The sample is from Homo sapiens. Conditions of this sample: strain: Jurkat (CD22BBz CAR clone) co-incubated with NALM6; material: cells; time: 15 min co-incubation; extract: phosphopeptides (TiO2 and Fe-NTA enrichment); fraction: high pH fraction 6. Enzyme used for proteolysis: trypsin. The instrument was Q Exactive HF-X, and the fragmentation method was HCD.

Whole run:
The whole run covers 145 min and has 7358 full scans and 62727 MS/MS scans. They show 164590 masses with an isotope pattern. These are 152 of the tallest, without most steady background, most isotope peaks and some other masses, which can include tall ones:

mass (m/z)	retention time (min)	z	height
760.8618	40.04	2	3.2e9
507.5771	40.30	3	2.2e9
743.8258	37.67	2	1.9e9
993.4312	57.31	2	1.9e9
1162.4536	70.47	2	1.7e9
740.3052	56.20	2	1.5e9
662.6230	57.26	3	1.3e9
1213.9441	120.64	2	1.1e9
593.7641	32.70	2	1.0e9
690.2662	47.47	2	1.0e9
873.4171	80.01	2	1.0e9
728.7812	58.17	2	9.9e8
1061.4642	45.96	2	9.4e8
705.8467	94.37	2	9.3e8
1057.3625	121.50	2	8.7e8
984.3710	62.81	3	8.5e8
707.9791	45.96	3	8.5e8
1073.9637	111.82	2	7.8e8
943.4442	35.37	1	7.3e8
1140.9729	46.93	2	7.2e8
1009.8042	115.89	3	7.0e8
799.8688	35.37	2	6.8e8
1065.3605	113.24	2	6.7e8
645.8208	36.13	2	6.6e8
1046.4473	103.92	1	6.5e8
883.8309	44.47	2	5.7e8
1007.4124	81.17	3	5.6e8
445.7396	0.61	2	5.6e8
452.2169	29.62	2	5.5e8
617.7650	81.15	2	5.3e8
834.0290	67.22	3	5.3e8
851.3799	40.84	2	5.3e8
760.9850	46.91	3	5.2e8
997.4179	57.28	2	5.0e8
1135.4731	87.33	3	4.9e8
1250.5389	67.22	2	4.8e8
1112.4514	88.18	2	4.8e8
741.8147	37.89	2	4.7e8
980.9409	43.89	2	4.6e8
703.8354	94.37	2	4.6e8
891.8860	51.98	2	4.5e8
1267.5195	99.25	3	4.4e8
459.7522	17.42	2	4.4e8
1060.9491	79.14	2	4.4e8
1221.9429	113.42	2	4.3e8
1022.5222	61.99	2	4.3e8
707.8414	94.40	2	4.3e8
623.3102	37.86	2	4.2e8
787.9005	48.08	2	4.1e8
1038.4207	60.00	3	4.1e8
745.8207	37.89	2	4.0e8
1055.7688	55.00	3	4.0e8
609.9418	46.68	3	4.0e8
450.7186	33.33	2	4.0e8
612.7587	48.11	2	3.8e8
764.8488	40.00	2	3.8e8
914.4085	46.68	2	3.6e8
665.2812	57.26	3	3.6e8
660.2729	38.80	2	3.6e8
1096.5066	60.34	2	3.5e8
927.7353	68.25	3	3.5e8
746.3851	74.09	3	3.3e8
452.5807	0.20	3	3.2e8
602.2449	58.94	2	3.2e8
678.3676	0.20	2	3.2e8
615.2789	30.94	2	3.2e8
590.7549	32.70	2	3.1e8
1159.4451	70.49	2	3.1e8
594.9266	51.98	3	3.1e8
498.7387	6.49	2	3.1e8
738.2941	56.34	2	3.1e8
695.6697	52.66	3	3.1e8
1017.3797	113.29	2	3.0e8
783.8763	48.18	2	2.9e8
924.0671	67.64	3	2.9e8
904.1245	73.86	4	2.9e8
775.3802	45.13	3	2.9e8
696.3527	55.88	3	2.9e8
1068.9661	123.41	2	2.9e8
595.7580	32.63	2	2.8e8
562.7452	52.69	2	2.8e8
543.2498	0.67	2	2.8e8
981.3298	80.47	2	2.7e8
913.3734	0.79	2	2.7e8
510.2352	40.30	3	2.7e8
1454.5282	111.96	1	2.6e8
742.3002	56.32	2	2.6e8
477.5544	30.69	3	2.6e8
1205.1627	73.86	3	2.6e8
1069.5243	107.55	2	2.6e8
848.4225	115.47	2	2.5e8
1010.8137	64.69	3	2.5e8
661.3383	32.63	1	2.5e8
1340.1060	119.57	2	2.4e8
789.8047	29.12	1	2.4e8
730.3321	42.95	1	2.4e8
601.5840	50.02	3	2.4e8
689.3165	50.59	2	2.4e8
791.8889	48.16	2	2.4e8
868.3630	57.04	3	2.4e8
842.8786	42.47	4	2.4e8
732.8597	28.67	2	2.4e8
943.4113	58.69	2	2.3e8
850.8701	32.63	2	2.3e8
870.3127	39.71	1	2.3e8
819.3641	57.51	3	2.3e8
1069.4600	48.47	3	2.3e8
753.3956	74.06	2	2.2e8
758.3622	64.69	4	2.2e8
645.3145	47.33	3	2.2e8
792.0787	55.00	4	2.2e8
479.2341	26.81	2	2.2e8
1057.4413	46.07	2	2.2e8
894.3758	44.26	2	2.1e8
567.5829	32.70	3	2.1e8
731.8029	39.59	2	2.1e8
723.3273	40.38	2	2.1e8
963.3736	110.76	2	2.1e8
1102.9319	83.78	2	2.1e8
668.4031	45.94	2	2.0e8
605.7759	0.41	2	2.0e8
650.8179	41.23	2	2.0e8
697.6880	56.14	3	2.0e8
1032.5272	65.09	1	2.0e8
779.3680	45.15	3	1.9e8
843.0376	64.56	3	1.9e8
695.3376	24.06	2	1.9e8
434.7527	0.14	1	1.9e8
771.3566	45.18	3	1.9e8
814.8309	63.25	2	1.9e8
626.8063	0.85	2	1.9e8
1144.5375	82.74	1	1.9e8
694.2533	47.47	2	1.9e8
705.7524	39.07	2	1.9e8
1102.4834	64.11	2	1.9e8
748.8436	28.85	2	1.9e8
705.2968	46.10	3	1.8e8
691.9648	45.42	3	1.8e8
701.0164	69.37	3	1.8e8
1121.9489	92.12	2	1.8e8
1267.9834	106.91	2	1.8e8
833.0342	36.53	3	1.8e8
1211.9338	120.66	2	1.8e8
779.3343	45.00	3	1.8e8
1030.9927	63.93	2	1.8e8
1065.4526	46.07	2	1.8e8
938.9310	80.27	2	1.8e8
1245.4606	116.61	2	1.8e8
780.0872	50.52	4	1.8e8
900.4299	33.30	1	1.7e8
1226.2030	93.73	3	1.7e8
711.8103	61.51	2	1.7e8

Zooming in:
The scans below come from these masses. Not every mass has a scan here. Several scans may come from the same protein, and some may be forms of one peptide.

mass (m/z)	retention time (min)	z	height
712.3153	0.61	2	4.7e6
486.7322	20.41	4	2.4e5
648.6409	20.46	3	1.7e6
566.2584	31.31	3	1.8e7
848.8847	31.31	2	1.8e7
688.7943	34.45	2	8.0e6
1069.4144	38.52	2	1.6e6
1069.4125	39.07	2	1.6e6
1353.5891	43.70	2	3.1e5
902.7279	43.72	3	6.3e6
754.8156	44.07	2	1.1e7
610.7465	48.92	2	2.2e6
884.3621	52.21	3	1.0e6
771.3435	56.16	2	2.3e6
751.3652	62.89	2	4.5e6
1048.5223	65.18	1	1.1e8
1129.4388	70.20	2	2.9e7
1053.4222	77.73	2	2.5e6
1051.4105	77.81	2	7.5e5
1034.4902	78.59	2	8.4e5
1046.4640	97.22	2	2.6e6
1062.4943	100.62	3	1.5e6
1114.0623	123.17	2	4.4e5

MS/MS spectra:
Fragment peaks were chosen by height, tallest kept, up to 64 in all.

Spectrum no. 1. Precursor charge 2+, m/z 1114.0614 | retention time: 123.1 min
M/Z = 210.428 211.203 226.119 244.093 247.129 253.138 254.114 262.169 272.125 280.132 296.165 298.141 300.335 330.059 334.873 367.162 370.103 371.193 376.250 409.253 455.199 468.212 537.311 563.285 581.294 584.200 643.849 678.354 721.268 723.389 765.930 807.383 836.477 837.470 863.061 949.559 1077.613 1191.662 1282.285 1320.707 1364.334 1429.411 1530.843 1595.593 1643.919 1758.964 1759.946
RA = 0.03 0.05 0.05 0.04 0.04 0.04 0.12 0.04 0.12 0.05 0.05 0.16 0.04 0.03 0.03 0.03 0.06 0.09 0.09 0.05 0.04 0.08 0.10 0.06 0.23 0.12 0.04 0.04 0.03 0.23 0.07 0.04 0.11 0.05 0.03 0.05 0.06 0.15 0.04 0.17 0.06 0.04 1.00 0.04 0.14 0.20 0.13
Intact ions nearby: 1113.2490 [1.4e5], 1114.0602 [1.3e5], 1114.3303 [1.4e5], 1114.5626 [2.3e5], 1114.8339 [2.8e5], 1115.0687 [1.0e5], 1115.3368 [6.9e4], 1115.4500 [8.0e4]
Fragment ions:
296.165,y2 +DR[Label:13C(6)]
409.253,y3 +I
537.311,y4 +Q
723.389,y5 +W
836.477,y6 +L
949.559,y7 +L
1077.613,y8 +Q
1191.662,y9 +N
1320.707,y10 +E
1530.843,y12 +PI
765.930,y12++
1643.919,y13 +L
1758.964,y14 +D
370.103,b3 +TS[Phospho]T
584.200,b5 +VD
272.125,b3-H3PO4
371.193,b4-H3PO4
244.093,int. EN
Best hit: TS[Phospho]TVDLPIENQLLWQIDR[Label:13C(6)]
Assignment confidence: low
Lower-ranked matches: T[Phospho]STVDLPIENQLLWQIDR[Label:13C(6)] (very low); TST[Phospho]VDLPIENQLLWQIDR[Label:13C(6)] (very low)
Positional isomers that this scan does not fully resolve.
Source protein: Heat shock 70 kDa protein 4 (HSPA4, P34932)

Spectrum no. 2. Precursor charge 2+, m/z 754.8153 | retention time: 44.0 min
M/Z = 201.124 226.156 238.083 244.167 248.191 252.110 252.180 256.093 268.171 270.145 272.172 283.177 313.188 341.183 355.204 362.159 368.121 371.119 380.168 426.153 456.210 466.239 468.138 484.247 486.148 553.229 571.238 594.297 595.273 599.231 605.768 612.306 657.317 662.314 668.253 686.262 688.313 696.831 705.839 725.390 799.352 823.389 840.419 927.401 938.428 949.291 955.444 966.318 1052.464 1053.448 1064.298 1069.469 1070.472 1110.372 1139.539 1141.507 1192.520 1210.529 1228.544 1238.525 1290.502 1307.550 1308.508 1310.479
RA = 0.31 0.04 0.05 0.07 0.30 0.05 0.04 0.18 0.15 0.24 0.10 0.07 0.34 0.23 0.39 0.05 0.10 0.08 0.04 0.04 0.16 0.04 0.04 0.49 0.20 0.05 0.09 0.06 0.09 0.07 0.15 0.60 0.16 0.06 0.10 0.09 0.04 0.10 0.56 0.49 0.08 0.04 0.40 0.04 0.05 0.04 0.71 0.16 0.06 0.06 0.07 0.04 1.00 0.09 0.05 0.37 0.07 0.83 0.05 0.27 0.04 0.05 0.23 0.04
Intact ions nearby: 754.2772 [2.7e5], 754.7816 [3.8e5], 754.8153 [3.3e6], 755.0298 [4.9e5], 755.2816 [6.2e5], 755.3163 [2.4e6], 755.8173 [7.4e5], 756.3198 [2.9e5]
Fragment ions:
268.171,y2 +SR[Label:13C(6)]
355.204,y3 +S
484.247,y4 +E
612.306,y5 +Q
725.390,y6 +L
840.419,y7 +D
955.444,y8 +D
1070.472,y9 +D
1141.507,y10 +A
1308.508,y11 +S[Phospho]
201.124,b2 +SI
368.121,b3 +S[Phospho]
466.239,y4-H2O
594.297,y5-H2O
595.273,y5-NH3
823.389,y7-NH3
1052.464,y9-H2O
1053.448,y9-NH3
1210.529,y11-H3PO4
1290.502,y11-H2O
605.768,y11-H3PO4++
662.314,y12-H3PO4++
270.145,b3-H3PO4
341.183,b4-H3PO4
456.210,b5-H3PO4
571.238,b6-H3PO4
686.262,b7-H3PO4
799.352,b8-H3PO4
927.401,b9-H3PO4
1310.479,b12-H2O
Best hit: SIS[Phospho]ADDDLQESSR[Label:13C(6)]
Assignment confidence: high
Source protein: Negative elongation factor E (NELFE, P18615)

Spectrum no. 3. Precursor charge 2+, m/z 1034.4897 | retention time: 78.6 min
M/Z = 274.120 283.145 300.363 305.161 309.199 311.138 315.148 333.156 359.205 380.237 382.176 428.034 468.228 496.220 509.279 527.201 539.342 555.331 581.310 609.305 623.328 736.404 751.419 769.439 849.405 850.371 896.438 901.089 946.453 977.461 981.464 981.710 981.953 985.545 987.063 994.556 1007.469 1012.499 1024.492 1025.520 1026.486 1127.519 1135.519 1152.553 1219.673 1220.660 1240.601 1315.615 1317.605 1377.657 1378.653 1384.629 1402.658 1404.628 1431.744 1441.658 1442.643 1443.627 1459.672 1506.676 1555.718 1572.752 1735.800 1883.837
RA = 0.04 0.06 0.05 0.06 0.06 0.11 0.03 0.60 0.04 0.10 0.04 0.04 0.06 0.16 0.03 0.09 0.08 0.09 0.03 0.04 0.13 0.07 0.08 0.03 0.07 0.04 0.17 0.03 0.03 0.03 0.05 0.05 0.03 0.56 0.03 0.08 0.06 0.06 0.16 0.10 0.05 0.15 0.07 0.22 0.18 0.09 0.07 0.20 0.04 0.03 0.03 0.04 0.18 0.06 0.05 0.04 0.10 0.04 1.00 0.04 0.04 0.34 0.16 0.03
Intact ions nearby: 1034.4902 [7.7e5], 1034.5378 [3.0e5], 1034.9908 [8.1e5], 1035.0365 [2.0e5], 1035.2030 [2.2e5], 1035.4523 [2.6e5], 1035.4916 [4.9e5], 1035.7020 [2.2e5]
Fragment ions:
309.199,y2 +QR[Label:13C(6)]
380.237,y3 +A
509.279,y4 +E
623.328,y5 +N
736.404,y6 +I
896.438,y7 +C[Carbamidomethyl]
1024.492,y8 +Q
1152.553,y9 +Q
1315.615,y10 +Y
1402.658,y11 +S
1459.672,y12 +G
1572.752,y13 +I
1735.800,y14 +Y
977.461,y16++ +AF
333.156,b3 +NAF
496.220,b4 +Y
609.305,b5 +I
1007.469,y8-NH3
1135.519,y9-NH3
1384.629,y11-H2O
1441.658,y12-H2O
1442.643,y12-NH3
1555.718,y13-NH3
315.148,b3-H2O
305.161,a3
468.228,a4
581.310,a5
274.120,int. C[Carbamidomethyl]I
283.145,int. FY-CO
311.138,int. FY
382.176,int. AFY
Best hit: NAFYIGSYQQC[Carbamidomethyl]INEAQR[Label:13C(6)]
Assignment confidence: high
Source protein: Coatomer subunit epsilon (COPE, O14579)

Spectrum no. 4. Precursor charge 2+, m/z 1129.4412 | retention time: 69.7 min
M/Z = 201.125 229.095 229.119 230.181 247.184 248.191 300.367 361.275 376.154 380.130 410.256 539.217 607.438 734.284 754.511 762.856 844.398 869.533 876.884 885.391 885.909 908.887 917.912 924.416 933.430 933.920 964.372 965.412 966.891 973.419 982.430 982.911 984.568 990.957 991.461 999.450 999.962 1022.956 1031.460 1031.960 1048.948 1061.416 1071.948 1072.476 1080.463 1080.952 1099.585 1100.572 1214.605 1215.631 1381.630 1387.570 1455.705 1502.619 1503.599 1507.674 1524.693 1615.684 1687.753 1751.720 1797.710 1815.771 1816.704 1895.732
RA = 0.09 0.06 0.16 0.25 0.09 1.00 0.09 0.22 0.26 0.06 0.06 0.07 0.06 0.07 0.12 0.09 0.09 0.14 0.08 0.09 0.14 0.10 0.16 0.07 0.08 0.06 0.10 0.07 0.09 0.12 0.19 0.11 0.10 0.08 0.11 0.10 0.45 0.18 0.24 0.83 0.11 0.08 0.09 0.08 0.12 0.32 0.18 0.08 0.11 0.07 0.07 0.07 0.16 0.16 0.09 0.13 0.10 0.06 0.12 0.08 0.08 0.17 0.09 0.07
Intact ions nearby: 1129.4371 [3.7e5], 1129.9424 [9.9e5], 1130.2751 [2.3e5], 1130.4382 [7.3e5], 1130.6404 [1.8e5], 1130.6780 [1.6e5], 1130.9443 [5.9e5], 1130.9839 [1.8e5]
Fragment ions:
410.256,y4
1387.570,y12
1502.619,y13 +D
1615.684,y14 +L
1080.463,parent-H3PO4++
Best hit: GGTMT[Phospho]DLDEQEDESMETTGK[Label:2H(4)]
Assignment confidence: very low
Lower-ranked matches: GGT[Phospho]MTDLDEQEDESMETTGK[Label:2H(4)] (very low)
Positional isomers that this scan does not fully resolve.
Source protein: SWI/SNF complex subunit SMARCC2 (SMARCC2, Q8TAQ2), if the peptide is right

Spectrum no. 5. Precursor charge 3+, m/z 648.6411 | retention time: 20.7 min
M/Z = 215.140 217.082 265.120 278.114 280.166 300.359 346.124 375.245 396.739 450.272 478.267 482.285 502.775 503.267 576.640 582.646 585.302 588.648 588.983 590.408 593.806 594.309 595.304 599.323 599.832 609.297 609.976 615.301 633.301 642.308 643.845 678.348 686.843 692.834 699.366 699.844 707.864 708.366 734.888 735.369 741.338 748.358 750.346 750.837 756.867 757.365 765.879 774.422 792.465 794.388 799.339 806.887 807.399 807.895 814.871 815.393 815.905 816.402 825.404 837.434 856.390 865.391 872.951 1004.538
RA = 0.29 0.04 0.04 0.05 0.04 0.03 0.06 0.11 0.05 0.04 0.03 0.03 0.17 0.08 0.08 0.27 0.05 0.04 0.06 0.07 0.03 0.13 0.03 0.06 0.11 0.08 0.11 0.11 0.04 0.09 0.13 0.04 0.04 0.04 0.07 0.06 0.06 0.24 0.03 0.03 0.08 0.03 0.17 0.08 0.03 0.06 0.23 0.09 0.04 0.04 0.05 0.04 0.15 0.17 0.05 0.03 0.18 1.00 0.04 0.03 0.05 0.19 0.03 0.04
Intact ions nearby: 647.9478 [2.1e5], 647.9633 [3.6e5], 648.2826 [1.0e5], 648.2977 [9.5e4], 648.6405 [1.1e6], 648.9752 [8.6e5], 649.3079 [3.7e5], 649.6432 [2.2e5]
Fragment ions:
590.408,y4
792.465,y6 +SD
396.739,y6++
1004.538,y8 +PD
502.775,y8++
692.834,y11++ +VNS[Phospho]
757.365,y12++ +E
814.871,y13++ +D
865.391,y14++ +T
215.140,b2 +TL
594.309,y10-H3PO4++
643.845,y11-H3PO4++
708.366,y12-H3PO4++
748.358,y12-H2O++
765.879,y13-H3PO4++
816.402,y14-H3PO4++
856.390,y14-H2O++
872.951,y15-H3PO4++
217.082,int. TD
346.124,int. TDE
Best hit: TLTDEVNS[Phospho]PDSDR[Label:13C(6)]R[Label:13C(6)]DK[Label:2H(4)]
Assignment confidence: high
Source protein: SWI/SNF complex subunit SMARCC2 (SMARCC2, Q8TAQ2)

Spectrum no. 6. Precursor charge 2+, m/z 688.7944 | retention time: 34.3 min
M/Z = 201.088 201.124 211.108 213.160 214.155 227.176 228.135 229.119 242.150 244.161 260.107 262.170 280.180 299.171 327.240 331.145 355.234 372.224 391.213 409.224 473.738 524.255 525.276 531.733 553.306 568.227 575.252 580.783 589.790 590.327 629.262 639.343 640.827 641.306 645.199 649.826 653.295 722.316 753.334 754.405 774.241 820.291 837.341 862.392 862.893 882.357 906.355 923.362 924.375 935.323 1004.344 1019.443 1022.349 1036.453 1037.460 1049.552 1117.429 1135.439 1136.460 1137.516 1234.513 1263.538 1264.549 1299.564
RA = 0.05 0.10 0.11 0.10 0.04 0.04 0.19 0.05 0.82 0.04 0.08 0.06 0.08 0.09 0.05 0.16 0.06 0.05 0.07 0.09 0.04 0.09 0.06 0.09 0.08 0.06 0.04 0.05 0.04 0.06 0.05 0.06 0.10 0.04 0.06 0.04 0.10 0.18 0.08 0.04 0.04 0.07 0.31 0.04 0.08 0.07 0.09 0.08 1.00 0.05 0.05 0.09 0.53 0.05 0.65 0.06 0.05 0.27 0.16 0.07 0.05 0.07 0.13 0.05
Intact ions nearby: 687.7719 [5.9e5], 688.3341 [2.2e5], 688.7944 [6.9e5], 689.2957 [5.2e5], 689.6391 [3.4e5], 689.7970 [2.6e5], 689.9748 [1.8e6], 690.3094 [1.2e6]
Fragment ions: no ion series assigned
Best hit: no reliable match

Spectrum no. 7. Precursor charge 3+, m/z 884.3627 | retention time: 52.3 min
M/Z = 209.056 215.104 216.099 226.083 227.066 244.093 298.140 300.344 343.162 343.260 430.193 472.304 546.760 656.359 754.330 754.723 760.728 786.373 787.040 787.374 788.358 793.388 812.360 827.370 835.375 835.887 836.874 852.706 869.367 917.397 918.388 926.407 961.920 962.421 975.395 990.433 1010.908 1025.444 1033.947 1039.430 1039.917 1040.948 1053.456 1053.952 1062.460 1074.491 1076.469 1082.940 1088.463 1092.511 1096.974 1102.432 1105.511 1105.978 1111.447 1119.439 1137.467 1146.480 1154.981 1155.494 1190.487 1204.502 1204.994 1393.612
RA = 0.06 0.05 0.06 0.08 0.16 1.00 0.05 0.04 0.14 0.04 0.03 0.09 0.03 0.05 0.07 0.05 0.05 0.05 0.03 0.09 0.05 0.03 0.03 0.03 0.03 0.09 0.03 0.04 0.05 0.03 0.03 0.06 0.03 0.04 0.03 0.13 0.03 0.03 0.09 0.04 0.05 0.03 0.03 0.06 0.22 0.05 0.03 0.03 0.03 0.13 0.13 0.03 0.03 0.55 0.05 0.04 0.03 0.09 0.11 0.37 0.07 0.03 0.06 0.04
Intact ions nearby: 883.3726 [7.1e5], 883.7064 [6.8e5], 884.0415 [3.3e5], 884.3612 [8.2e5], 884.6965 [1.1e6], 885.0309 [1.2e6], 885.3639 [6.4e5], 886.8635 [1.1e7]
Fragment ions:
343.260,y2 +R[Label:13C(6)]R[Label:13C(6)]
472.304,y3 +E
754.330,y5 +S[Phospho]D
869.367,y6 +D
1190.487,y9 +TGY
975.395,y15++
1010.908,y16++ +A
1039.430,y17++ +G
1082.940,y18++ +S
1111.447,y19++ +G
1154.981,y20++ +S
1204.502,y21++ +V
244.093,b2 +DQ
343.162,b3 +V
430.193,b4 +S
656.359,y5-H3PO4
1092.511,y9-H3PO4
546.760,y9-H3PO4++
1393.612,y11-H3PO4
812.360,y13-H3PO4++
926.407,y15-H3PO4++
961.920,y16-H3PO4++
990.433,y17-H3PO4++
1033.947,y18-H3PO4++
1062.460,y19-H3PO4++
1102.432,y19-H2O++
1105.978,y20-H3PO4++
1155.494,y21-H3PO4++
226.083,b2-H2O
227.066,b2-NH3
216.099,a2
962.421,y16-H3PO4++ isotope
1204.994,y21++ isotope
Best hit: DQVSGSGANNTEWDTGYDS[Phospho]DER[Label:13C(6)]R[Label:13C(6)]
Assignment confidence: fairly high
Source protein: Fibroblast growth factor receptor substrate 2 (FRS2, Q8WU20)

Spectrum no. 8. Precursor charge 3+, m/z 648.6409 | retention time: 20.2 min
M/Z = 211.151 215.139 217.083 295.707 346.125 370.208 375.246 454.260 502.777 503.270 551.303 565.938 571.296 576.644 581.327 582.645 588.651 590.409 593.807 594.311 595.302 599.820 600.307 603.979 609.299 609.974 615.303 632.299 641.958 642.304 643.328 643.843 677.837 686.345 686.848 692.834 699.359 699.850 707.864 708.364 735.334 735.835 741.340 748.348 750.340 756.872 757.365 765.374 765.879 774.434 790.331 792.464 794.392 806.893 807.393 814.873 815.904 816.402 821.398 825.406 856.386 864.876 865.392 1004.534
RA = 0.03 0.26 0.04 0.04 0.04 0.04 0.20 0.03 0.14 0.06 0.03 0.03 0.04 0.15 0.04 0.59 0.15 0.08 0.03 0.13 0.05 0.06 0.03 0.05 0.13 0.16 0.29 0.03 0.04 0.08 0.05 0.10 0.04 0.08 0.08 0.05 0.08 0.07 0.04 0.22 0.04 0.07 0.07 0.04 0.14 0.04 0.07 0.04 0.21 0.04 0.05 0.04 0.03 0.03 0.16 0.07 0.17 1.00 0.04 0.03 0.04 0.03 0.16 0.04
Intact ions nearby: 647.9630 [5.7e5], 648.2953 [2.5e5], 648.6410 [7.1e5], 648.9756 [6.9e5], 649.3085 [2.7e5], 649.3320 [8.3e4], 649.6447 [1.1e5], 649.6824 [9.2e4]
Same precursor as scan 5 and at about the same time. The peaks in common include scan 5's b2, y4, y6, y8, y8++, y11++, y13++ and y14++.
Fragment ions:
590.409,y4
295.707,y4++
792.464,y6 +SD
1004.534,y8 +PD
502.777,y8++
692.834,y11++ +VNS[Phospho]
814.873,y13++ +DE
865.392,y14++ +T
215.139,b2 +TL
594.311,y10-H3PO4++
643.843,y11-H3PO4++
708.364,y12-H3PO4++
748.348,y12-H2O++
765.879,y13-H3PO4++
816.402,y14-H3PO4++
856.386,y14-H2O++
217.083,int. TD
346.125,int. TDE
Best hit: TLTDEVNS[Phospho]PDSDR[Label:13C(6)]R[Label:13C(6)]DK[Label:2H(4)]
Assignment confidence: high
Source protein: SWI/SNF complex subunit SMARCC2 (SMARCC2, Q8TAQ2)

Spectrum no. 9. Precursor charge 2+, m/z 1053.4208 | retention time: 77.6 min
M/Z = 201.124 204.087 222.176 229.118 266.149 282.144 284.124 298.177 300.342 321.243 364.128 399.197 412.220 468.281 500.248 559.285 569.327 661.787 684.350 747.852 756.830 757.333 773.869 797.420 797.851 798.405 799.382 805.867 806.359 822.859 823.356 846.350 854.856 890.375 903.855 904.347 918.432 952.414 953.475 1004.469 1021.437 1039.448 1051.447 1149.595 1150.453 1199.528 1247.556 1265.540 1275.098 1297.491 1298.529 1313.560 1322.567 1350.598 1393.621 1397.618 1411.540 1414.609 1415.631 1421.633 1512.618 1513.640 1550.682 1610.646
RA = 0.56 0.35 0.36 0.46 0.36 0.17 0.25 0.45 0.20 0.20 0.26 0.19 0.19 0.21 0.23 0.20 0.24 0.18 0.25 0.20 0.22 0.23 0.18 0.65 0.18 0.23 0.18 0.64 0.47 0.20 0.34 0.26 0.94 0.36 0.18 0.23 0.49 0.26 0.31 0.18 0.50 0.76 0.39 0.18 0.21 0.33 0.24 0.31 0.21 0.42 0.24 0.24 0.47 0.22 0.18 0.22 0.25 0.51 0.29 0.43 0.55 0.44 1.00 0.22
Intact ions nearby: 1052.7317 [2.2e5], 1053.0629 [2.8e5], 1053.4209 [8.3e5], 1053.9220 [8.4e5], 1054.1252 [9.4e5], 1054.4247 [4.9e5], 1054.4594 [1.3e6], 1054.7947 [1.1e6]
Fragment ions:
222.176,y2 +AK[Label:2H(4)]
321.243,y3 +V
468.281,y4 +M[Oxidation]
569.327,y5 +T
684.350,y6 +D
799.382,y7 +D
903.855,y15++
229.118,b2 +EV
1297.491,y11-H3PO4
1411.540,y12-H3PO4
854.856,y15-H3PO4++
890.375,y16-H3PO4++
282.144,b3-H2O
201.124,a2
298.177,int. PVT
412.220,int. PVTN
559.285,int. PVTNF
Best hit: EVAPVTNFS[Phospho]DS[Phospho]DDTM[Oxidation]VAK[Label:2H(4)]
Assignment confidence: fairly high
Source protein: G patch domain-containing protein 2-like (GPATCH2L, Q9NWQ4)

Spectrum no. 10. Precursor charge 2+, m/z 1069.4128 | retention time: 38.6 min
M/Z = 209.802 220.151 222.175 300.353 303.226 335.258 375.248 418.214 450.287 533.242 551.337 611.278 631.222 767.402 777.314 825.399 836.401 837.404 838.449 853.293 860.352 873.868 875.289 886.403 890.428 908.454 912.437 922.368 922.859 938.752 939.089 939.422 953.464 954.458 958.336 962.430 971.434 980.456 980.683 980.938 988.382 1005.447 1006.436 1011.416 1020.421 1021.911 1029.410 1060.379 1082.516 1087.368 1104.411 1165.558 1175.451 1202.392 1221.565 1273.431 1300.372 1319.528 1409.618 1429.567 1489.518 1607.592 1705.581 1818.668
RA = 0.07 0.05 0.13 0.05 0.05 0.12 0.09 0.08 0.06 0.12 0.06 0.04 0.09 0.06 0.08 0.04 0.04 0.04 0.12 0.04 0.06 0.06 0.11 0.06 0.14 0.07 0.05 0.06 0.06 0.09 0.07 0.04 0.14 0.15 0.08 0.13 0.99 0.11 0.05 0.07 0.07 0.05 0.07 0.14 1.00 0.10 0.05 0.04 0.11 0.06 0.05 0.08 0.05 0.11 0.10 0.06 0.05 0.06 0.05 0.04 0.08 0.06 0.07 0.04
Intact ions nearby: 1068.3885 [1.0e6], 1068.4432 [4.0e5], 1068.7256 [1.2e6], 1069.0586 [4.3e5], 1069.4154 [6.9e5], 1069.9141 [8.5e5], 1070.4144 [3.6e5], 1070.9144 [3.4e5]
Fragment ions:
222.175,y2 +AK[Label:2H(4)]
335.258,y3 +L
450.287,y4 +D
551.337,y5 +T
767.402,y7 +SE
838.449,y8 +A
953.464,y9 +D
1082.516,y10 +E
220.151,b2 +GR[Label:13C(6)]
631.222,b5 +ES[Phospho]D
875.289,b7 +ED
1300.372,b10 +T[Phospho]ED
1165.558,y11-H3PO4
1409.618,y13-H3PO4
418.214,b4-H3PO4
533.242,b5-H3PO4
777.314,b7-H3PO4
958.336,b8-H3PO4
1087.368,b9-H3PO4
1202.392,b10-H3PO4
1273.431,b11-H3PO4
1489.518,b13-H3PO4
1705.581,b15-H3PO4
853.293,b15-H3PO4++
1818.668,b16-H3PO4
1020.421,parent-H3PO4++
954.458,y9 isotope
Best hit: GR[Label:13C(6)]ES[Phospho]DEDT[Phospho]EDASETDLAK[Label:2H(4)]
Assignment confidence: high
Source protein: Sin3 histone deacetylase corepressor complex component SDS3 (SUDS3, Q9H7L9)

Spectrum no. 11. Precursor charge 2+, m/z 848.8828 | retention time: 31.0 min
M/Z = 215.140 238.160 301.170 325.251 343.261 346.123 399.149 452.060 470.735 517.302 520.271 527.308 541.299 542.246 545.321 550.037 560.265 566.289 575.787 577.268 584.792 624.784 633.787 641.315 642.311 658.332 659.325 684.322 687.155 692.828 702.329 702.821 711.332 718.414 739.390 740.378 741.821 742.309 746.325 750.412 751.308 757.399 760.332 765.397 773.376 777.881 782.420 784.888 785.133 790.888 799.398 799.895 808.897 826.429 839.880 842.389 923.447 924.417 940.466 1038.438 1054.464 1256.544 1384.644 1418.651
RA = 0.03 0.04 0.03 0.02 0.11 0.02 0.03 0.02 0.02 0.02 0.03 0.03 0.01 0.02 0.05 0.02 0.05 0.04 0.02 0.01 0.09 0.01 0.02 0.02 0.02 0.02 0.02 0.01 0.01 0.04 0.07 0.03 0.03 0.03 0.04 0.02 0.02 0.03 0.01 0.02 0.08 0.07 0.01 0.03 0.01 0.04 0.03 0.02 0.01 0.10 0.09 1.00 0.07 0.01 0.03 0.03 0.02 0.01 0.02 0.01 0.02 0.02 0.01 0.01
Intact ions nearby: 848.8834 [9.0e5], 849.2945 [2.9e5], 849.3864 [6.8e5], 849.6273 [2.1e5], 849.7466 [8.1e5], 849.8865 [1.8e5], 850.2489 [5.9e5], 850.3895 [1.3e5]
Against scan 8, this peptide measures about 247.15 Da lighter. Recurring here: scan 8's b2. Moved by the same mass, divided by the ion's charge: scan 8's y4 to 343.261 (y2 here), y6 to 545.321 (y4 here), y8 to 757.399 (y6 here), y14++ to 741.821 (y12++ here).
Fragment ions:
343.261,y2 +R[Label:13C(6)]R[Label:13C(6)]
545.321,y4 +SD
757.399,y6 +PD
1038.438,y8 +NS[Phospho]
633.787,y10++ +EV
741.821,y12++ +TD
215.140,b2 +TL
560.265,b5 +TDE
659.325,b6 +V
773.376,b7 +N
325.251,y2-H2O
527.308,y4-H2O
739.390,y6-H2O
740.378,y6-NH3
826.429,y7-H3PO4
940.466,y8-H3PO4
470.735,y8-H3PO4++
520.271,y9-H3PO4++
584.792,y10-H3PO4++
624.784,y10-H2O++
642.311,y11-H3PO4++
1384.644,y12-H3PO4
692.828,y12-H3PO4++
542.246,b5-H2O
641.315,b6-H2O
842.389,b8-H3PO4
1054.464,b10-H3PO4
1256.544,b12-H3PO4
1418.651,b13-H3PO4
799.895,parent-H3PO4++
839.880,parent-H2O++
346.123,int. TDE
577.268,int. PDSDR[Label:13C(6)]
Best hit: TLTDEVNS[Phospho]PDSDR[Label:13C(6)]R[Label:13C(6)]
Assignment confidence: high
Source protein: SWI/SNF complex subunit SMARCC2 (SMARCC2, Q8TAQ2)

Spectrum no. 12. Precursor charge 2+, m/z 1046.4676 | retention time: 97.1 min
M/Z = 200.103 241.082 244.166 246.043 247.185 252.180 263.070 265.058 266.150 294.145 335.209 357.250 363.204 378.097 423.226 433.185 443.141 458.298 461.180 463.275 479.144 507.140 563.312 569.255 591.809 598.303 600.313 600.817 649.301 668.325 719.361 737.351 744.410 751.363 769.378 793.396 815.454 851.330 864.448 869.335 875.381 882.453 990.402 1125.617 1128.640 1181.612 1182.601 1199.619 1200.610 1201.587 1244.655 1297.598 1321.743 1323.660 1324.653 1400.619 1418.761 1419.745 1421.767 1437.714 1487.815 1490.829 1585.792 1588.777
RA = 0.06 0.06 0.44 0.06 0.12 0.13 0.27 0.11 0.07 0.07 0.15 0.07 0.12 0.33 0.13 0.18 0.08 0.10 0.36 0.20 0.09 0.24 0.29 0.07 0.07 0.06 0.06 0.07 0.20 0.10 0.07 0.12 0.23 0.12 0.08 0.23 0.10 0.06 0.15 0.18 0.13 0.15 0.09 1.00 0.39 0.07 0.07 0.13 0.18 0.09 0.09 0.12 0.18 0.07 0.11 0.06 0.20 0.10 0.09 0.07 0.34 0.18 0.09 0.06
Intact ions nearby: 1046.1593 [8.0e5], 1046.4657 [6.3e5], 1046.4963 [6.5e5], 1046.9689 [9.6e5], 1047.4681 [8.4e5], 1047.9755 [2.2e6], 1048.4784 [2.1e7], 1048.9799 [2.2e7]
Fragment ions:
244.166,y2 +PK
357.250,y3 +L
458.298,y4 +T
815.454,y7 +EEV
1125.617,y10 +PNV
563.312,y10++
1321.743,y12 +PV
1585.792,y14 +PS[Phospho]
793.396,y14++
263.070,b2 +DM[Oxidation]
378.097,b3 +D
507.140,b4 +E
1487.815,y14-H3PO4
744.410,y14-H3PO4++
443.141,b4-CH4SO
869.335,b8-H3PO4
479.144,a4
265.058,int. PS[Phospho]
461.180,int. PS[Phospho]PV
569.255,int. PNVEE
668.325,int. PNVEEV
Best hit: DM[Oxidation]DEPS[Phospho]PVPNVEEVTLPK
Assignment confidence: high
Source protein: SWI/SNF complex subunit SMARCC2 (SMARCC2, Q8TAQ2)

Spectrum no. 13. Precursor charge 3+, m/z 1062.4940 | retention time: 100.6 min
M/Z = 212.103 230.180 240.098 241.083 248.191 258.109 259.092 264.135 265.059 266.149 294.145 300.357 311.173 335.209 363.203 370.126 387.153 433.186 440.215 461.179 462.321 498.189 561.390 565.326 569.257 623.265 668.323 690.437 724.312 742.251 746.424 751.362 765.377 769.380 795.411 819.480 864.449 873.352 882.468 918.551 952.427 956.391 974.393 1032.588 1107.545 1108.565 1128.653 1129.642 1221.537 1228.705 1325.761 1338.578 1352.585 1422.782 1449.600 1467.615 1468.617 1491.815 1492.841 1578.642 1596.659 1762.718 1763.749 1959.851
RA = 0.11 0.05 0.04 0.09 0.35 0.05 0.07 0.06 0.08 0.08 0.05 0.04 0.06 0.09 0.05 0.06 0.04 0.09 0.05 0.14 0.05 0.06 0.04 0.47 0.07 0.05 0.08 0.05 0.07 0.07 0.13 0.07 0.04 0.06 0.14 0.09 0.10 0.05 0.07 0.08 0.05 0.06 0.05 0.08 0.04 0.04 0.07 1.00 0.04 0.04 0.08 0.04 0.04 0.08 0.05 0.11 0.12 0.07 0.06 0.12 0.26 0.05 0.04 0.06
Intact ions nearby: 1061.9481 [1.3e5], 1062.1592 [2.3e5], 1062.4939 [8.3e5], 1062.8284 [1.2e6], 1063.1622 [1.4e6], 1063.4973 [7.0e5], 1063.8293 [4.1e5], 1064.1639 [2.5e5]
Fragment ions:
248.191,y2 +PK[Label:2H(4)]
462.321,y4 +TL
561.390,y5 +V
690.437,y6 +E
819.480,y7 +E
918.551,y8 +V
1032.588,y9 +N
1129.642,y10 +P
565.326,y10++
1228.705,y11 +V
1325.761,y12 +P
795.411,y14++ +PS[Phospho]
259.092,b2 +EE
873.352,b7
974.393,b8 +T
1221.537,b10 +K[Label:2H(4)]D
1352.585,b11 +M
1467.615,b12 +D
1596.659,b13 +E
230.180,y2-H2O
1491.815,y14-H3PO4
746.424,y14-H3PO4++
241.083,b2-H2O
370.126,b3-H2O
498.189,b4-H2O
742.251,b6-H2O
956.391,b8-H2O
1449.600,b12-H2O
1578.642,b13-H2O
1762.718,b15-H3PO4
212.103,int. PN
240.098,int. EQ-H2O
258.109,int. EQ
265.059,int. PS[Phospho]
311.173,int. VPN
387.153,int. EEQ
440.215,int. PNVE
461.179,int. PS[Phospho]PV
569.257,int. PNVEE
668.323,int. PNVEEV
1468.617,b12 isotope
Best hit: EEEQEDLTK[Label:2H(4)]DMDEPS[Phospho]PVPNVEEVTLPK[Label:2H(4)]
Assignment confidence: high
Source protein: SWI/SNF complex subunit SMARCC2 (SMARCC2, Q8TAQ2)

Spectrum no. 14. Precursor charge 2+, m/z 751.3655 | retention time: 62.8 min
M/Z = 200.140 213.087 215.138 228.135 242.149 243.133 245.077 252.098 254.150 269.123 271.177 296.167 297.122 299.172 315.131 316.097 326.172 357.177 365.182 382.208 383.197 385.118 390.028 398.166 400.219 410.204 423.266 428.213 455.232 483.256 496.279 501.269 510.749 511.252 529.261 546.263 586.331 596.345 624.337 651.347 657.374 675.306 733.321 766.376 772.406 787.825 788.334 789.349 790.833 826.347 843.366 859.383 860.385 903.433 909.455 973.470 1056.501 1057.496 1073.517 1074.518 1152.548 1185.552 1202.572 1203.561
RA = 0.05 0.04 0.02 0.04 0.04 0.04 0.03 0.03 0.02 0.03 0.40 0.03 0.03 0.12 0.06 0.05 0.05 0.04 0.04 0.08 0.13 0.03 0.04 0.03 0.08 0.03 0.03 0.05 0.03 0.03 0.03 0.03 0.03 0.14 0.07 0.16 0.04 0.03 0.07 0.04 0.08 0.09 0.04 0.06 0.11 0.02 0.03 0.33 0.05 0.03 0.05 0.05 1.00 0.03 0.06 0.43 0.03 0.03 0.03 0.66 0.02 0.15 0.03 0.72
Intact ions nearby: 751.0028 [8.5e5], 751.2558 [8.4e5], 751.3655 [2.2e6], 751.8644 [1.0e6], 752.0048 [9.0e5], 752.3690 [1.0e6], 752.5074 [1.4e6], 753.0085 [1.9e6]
Fragment ions:
296.167,y2 +DR[Label:13C(6)]
383.197,y3 +S
546.263,y4 +Y
675.306,y5 +E
789.349,y6 +N
860.385,y7 +A
973.470,y8 +I
1074.518,y9 +T
1203.561,y10 +E
299.172,b4
428.213,b5 +E
529.261,b6 +T
843.366,y7-NH3
1056.501,y9-H2O
1057.496,y9-NH3
1185.552,y10-H2O
410.204,b5-H2O
511.252,b6-H2O
624.337,b7-H2O
271.177,a4
400.219,a5
501.269,a6
215.138,int. TI
228.135,int. GGI
243.133,int. IE
297.122,int. ANE-H2O
315.131,int. ANE
357.177,int. GGIE
Best hit: AGGIETIANEYSDR[Label:13C(6)]
Assignment confidence: high
Source protein: Heat shock 70 kDa protein 4 (HSPA4, P34932)

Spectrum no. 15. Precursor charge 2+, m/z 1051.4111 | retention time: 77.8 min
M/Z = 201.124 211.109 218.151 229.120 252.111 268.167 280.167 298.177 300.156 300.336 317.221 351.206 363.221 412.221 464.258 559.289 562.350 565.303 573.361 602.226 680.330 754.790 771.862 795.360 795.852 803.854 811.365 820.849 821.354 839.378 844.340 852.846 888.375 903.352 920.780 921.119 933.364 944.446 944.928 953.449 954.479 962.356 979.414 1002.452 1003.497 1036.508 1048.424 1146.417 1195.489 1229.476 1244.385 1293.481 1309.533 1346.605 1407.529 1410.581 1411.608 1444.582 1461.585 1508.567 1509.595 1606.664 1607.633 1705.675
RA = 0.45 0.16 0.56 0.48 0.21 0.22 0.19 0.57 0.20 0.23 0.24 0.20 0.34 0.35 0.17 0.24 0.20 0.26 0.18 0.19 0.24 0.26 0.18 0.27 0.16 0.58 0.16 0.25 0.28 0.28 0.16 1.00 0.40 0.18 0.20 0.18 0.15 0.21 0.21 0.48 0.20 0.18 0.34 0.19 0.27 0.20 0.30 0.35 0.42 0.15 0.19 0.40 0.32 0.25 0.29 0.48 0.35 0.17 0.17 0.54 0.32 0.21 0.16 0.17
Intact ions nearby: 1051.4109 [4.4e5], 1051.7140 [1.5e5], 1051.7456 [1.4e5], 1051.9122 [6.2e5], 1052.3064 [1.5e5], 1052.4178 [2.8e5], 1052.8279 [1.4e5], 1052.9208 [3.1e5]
Compared with scan 9, this peptide measures about 4.02 Da lighter. Shared peaks include scan 9's b2. Moved by the same mass: that scan's y2 to 218.151, y3 to 317.221, y4 to 464.258, y5 to 565.303, y6 to 680.330.
Fragment ions:
218.151,y2 +AK
317.221,y3 +V
464.258,y4 +M[Oxidation]
565.303,y5 +T
680.330,y6 +D
795.360,y7 +D
962.356,y8 +S[Phospho]
1244.385,y10 +S[Phospho]D
229.120,b2 +EV
300.156,b3 +A
979.414,y9-H3PO4
1146.417,y10-H3PO4
1293.481,y11-H3PO4
1407.529,y12-H3PO4
1508.567,y13-H3PO4
754.790,y13-H3PO4++
1607.633,y14-H3PO4
852.846,y15-H3PO4++
888.375,y16-H3PO4++
211.109,b2-H2O
201.124,a2
268.167,int. VAP
280.167,int. PVT-H2O
298.177,int. PVT
412.221,int. PVTN
559.289,int. PVTNF
Best hit: EVAPVTNFS[Phospho]DS[Phospho]DDTM[Oxidation]VAK
Assignment confidence: high
Source protein: G patch domain-containing protein 2-like (GPATCH2L, Q9NWQ4)

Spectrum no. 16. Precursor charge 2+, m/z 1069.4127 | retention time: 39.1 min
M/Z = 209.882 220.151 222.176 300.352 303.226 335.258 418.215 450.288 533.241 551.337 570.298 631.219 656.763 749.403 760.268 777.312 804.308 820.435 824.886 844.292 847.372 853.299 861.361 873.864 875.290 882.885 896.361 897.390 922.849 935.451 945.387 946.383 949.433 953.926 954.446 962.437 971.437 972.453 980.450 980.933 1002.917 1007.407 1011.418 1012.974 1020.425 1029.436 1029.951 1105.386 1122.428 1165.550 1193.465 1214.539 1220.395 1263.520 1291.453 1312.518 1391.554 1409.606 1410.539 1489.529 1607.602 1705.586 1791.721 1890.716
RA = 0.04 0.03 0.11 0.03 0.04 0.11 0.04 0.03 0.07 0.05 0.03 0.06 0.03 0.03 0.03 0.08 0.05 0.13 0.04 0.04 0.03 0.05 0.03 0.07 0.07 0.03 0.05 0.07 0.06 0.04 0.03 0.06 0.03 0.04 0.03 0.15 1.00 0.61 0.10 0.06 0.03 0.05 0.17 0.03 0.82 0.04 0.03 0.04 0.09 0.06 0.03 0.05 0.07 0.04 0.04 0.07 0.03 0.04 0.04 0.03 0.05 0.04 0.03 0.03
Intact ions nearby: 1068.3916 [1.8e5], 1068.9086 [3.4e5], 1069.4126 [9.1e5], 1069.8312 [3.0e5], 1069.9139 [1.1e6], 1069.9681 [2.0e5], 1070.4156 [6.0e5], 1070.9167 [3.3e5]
The same precursor as scan 10 and at about the same time. A modification may sit on another residue here, which would move the fragments between the two sites. Shared peaks include scan 10's b2, b5, b7, y2, y3, y4 and y5.
Fragment ions:
222.176,y2 +AK[Label:2H(4)]
335.258,y3 +L
450.288,y4 +D
551.337,y5 +T
847.372,y7 +S[Phospho]E
1263.520,y11
220.151,b2 +GR[Label:13C(6)]
631.219,b5 +ES[Phospho]D
760.268,b6 +E
875.290,b7 +D
1105.386,b9 +TE
1220.395,b10 +D
1291.453,b11 +A
749.403,y7-H3PO4
820.435,y8-H3PO4
935.451,y9-H3PO4
1165.550,y11-H3PO4
1409.606,y13-H3PO4
418.215,b4-H3PO4
533.241,b5-H3PO4
777.312,b7-H3PO4
1007.407,b9-H3PO4
1122.428,b10-H3PO4
1193.465,b11-H3PO4
1489.529,b13-H3PO4
1705.586,b15-H3PO4
853.299,b15-H3PO4++
1020.425,parent-H3PO4++
Best hit: GR[Label:13C(6)]ES[Phospho]DEDTEDAS[Phospho]ETDLAK[Label:2H(4)]
Assignment confidence: high
Source protein: Sin3 histone deacetylase corepressor complex component SDS3 (SUDS3, Q9H7L9)

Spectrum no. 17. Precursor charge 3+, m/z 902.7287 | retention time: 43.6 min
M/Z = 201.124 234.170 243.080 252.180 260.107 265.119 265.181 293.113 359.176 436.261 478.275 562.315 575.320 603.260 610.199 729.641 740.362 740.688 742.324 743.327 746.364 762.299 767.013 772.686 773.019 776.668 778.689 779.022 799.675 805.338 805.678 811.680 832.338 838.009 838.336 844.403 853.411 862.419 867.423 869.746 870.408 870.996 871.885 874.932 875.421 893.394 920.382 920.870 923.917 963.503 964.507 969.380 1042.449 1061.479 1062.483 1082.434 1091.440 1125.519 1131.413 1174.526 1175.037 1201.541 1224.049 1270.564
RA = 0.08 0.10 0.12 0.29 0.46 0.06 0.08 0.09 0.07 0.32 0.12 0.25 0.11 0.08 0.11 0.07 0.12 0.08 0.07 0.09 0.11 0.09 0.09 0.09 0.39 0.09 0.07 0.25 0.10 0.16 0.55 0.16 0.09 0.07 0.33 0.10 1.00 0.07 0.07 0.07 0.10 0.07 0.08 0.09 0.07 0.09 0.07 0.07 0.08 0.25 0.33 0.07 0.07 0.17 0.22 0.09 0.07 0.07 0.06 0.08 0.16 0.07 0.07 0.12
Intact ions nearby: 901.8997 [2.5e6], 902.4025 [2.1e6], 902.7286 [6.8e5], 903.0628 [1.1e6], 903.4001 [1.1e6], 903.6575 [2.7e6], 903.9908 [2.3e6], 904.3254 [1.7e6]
Fragment ions:
265.181,y2 +NK[Label:2H(4)]
562.315,y5 +PAE
743.327,y6 +T[Phospho]
923.917,y15++
1224.049,y20++
260.107,b2 +MQ
359.176,b3 +V
874.932,y15-H3PO4++
1125.519,y19-H3PO4++
243.080,b2-NH3
Best hit: MQVDQEEPHVEEQQQQT[Phospho]PAENK[Label:2H(4)]
Assignment confidence: fairly high
Source protein: Heat shock 70 kDa protein 4 (HSPA4, P34932)

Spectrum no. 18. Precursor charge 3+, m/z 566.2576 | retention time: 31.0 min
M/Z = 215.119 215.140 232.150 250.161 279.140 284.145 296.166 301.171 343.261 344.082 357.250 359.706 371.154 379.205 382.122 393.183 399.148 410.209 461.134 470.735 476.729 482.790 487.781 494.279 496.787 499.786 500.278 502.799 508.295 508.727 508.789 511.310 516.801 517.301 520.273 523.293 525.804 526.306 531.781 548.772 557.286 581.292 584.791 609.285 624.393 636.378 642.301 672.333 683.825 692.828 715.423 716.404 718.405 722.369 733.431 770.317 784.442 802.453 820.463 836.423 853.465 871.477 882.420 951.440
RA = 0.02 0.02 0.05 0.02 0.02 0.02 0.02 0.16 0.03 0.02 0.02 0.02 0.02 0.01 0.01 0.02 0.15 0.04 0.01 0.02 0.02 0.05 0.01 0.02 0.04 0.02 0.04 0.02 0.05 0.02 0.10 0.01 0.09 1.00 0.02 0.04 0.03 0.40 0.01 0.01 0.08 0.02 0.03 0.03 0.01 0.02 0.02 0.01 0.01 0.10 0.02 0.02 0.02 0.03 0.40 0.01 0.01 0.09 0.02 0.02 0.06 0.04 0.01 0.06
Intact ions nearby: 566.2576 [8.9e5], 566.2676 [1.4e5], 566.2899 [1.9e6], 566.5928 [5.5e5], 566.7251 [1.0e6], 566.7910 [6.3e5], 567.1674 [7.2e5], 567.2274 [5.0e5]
Relative to scan 8, this peptide measures about 247.15 Da lighter. Shared peaks include that scan's b2. Moved by the same mass, divided by the ion's charge: that scan's y4 to 343.261 (y2 here), y8++ to 379.205 (y6++ here).
Fragment ions:
343.261,y2 +R[Label:13C(6)]R[Label:13C(6)]
379.205,y6++
215.140,b2 +TL
470.735,y8-H3PO4++
520.273,y9-H3PO4++
584.791,y10-H3PO4++
642.301,y11-H3PO4++
692.828,y12-H3PO4++
Best hit: TLTDEVNS[Phospho]PDSDR[Label:13C(6)]R[Label:13C(6)]
Assignment confidence: fairly high
Source protein: SWI/SNF complex subunit SMARCC2 (SMARCC2, Q8TAQ2)

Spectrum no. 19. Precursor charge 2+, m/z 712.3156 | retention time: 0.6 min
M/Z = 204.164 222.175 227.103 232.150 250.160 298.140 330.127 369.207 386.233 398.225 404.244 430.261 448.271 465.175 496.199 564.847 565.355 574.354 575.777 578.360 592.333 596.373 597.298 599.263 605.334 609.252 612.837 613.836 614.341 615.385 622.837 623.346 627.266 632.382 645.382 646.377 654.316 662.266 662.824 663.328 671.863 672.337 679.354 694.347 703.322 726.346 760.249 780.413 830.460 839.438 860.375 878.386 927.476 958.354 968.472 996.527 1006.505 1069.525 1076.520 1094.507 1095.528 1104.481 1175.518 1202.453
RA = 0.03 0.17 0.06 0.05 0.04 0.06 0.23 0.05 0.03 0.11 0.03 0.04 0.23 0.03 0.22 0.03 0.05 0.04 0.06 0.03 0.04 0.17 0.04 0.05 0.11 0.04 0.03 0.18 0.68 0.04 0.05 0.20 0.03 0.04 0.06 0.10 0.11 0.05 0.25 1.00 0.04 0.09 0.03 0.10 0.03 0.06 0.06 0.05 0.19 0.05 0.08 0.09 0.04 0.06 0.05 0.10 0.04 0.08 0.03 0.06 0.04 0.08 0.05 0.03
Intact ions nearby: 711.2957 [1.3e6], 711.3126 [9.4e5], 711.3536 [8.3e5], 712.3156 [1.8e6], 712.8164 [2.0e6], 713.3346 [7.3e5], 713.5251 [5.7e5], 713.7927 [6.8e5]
Fragment ions:
222.175,y2 +AK[Label:2H(4)]
448.271,y4 +PE
646.377,y6 +PT
830.460,y8 +PS
1094.507,y10 +PS[Phospho]
330.127,b2 +R[Label:13C(6)]S[Phospho]
1202.453,b10
204.164,y2-H2O
430.261,y4-H2O
996.527,y10-H3PO4
232.150,b2-H3PO4
496.199,b4-H3PO4
760.249,b6-H2O
878.386,b8-H3PO4
958.354,b8-H2O
1104.481,b10-H3PO4
1175.518,b11-H3PO4
663.328,parent-H3PO4++
227.103,int. PE
298.140,int. PEA
Best hit: R[Label:13C(6)]S[Phospho]PS[Phospho]PSPTPEAK[Label:2H(4)]
Assignment confidence: high
Source protein: SWI/SNF complex subunit SMARCC2 (SMARCC2, Q8TAQ2)

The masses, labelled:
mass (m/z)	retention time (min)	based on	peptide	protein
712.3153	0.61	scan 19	R[Label:13C(6)]S[Phospho]PS[Phospho]PSPTPEAK[Label:2H(4)]	SMARCC2
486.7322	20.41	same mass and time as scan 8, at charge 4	TLTDEVNS[Phospho]PDSDR[Label:13C(6)]R[Label:13C(6)]DK[Label:2H(4)]	SMARCC2
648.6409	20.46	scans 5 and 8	TLTDEVNS[Phospho]PDSDR[Label:13C(6)]R[Label:13C(6)]DK[Label:2H(4)]	SMARCC2
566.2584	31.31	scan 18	TLTDEVNS[Phospho]PDSDR[Label:13C(6)]R[Label:13C(6)]	SMARCC2
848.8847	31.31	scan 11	TLTDEVNS[Phospho]PDSDR[Label:13C(6)]R[Label:13C(6)]	SMARCC2
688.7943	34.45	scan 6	unassigned	-
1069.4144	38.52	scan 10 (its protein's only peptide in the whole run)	GR[Label:13C(6)]ES[Phospho]DEDT[Phospho]EDASETDLAK[Label:2H(4)]	SUDS3 (rests on one peptide)
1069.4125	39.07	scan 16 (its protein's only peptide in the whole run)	GR[Label:13C(6)]ES[Phospho]DEDTEDAS[Phospho]ETDLAK[Label:2H(4)]	SUDS3 (rests on one peptide)
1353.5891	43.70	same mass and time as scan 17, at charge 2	MQVDQEEPHVEEQQQQT[Phospho]PAENK[Label:2H(4)]	HSPA4
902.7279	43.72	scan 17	MQVDQEEPHVEEQQQQT[Phospho]PAENK[Label:2H(4)]	HSPA4
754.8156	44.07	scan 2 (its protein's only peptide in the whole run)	SIS[Phospho]ADDDLQESSR[Label:13C(6)]	NELFE (rests on one peptide)
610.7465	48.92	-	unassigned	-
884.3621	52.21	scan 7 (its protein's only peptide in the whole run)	DQVSGSGANNTEWDTGYDS[Phospho]DER[Label:13C(6)]R[Label:13C(6)]	FRS2 (rests on one peptide)
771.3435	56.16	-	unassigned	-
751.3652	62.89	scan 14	AGGIETIANEYSDR[Label:13C(6)]	HSPA4
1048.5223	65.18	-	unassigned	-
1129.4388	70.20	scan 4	GGTMT[Phospho]DLDEQEDESMETTGK[Label:2H(4)] (only a guess)	SMARCC2, if the peptide is right
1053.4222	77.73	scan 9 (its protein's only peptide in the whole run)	EVAPVTNFS[Phospho]DS[Phospho]DDTM[Oxidation]VAK[Label:2H(4)]	GPATCH2L (rests on one peptide)
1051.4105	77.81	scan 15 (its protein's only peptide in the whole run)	EVAPVTNFS[Phospho]DS[Phospho]DDTM[Oxidation]VAK	GPATCH2L (rests on one peptide)
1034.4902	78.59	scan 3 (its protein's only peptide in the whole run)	NAFYIGSYQQC[Carbamidomethyl]INEAQR[Label:13C(6)]	COPE (rests on one peptide)
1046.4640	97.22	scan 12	DM[Oxidation]DEPS[Phospho]PVPNVEEVTLPK	SMARCC2
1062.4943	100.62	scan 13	EEEQEDLTK[Label:2H(4)]DMDEPS[Phospho]PVPNVEEVTLPK[Label:2H(4)]	SMARCC2
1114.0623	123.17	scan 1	TS[Phospho]TVDLPIENQLLWQIDR[Label:13C(6)] (site uncertain)	HSPA4

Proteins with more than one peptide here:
- Scans 1, 14 and 17: 3 peptides of Heat shock 70 kDa protein 4 (HSPA4, P34932). These scans cover residues 20-33, 522-543 and 574-591 of its 840 residues.
- Scans 5, 8, 11, 12, 13, 18 and 19: 5 peptides of SWI/SNF complex subunit SMARCC2 (SMARCC2, Q8TAQ2). These scans cover residues 276-291, 301-312 and 333-359 of its 1214 residues. Scan 4 may belong here too.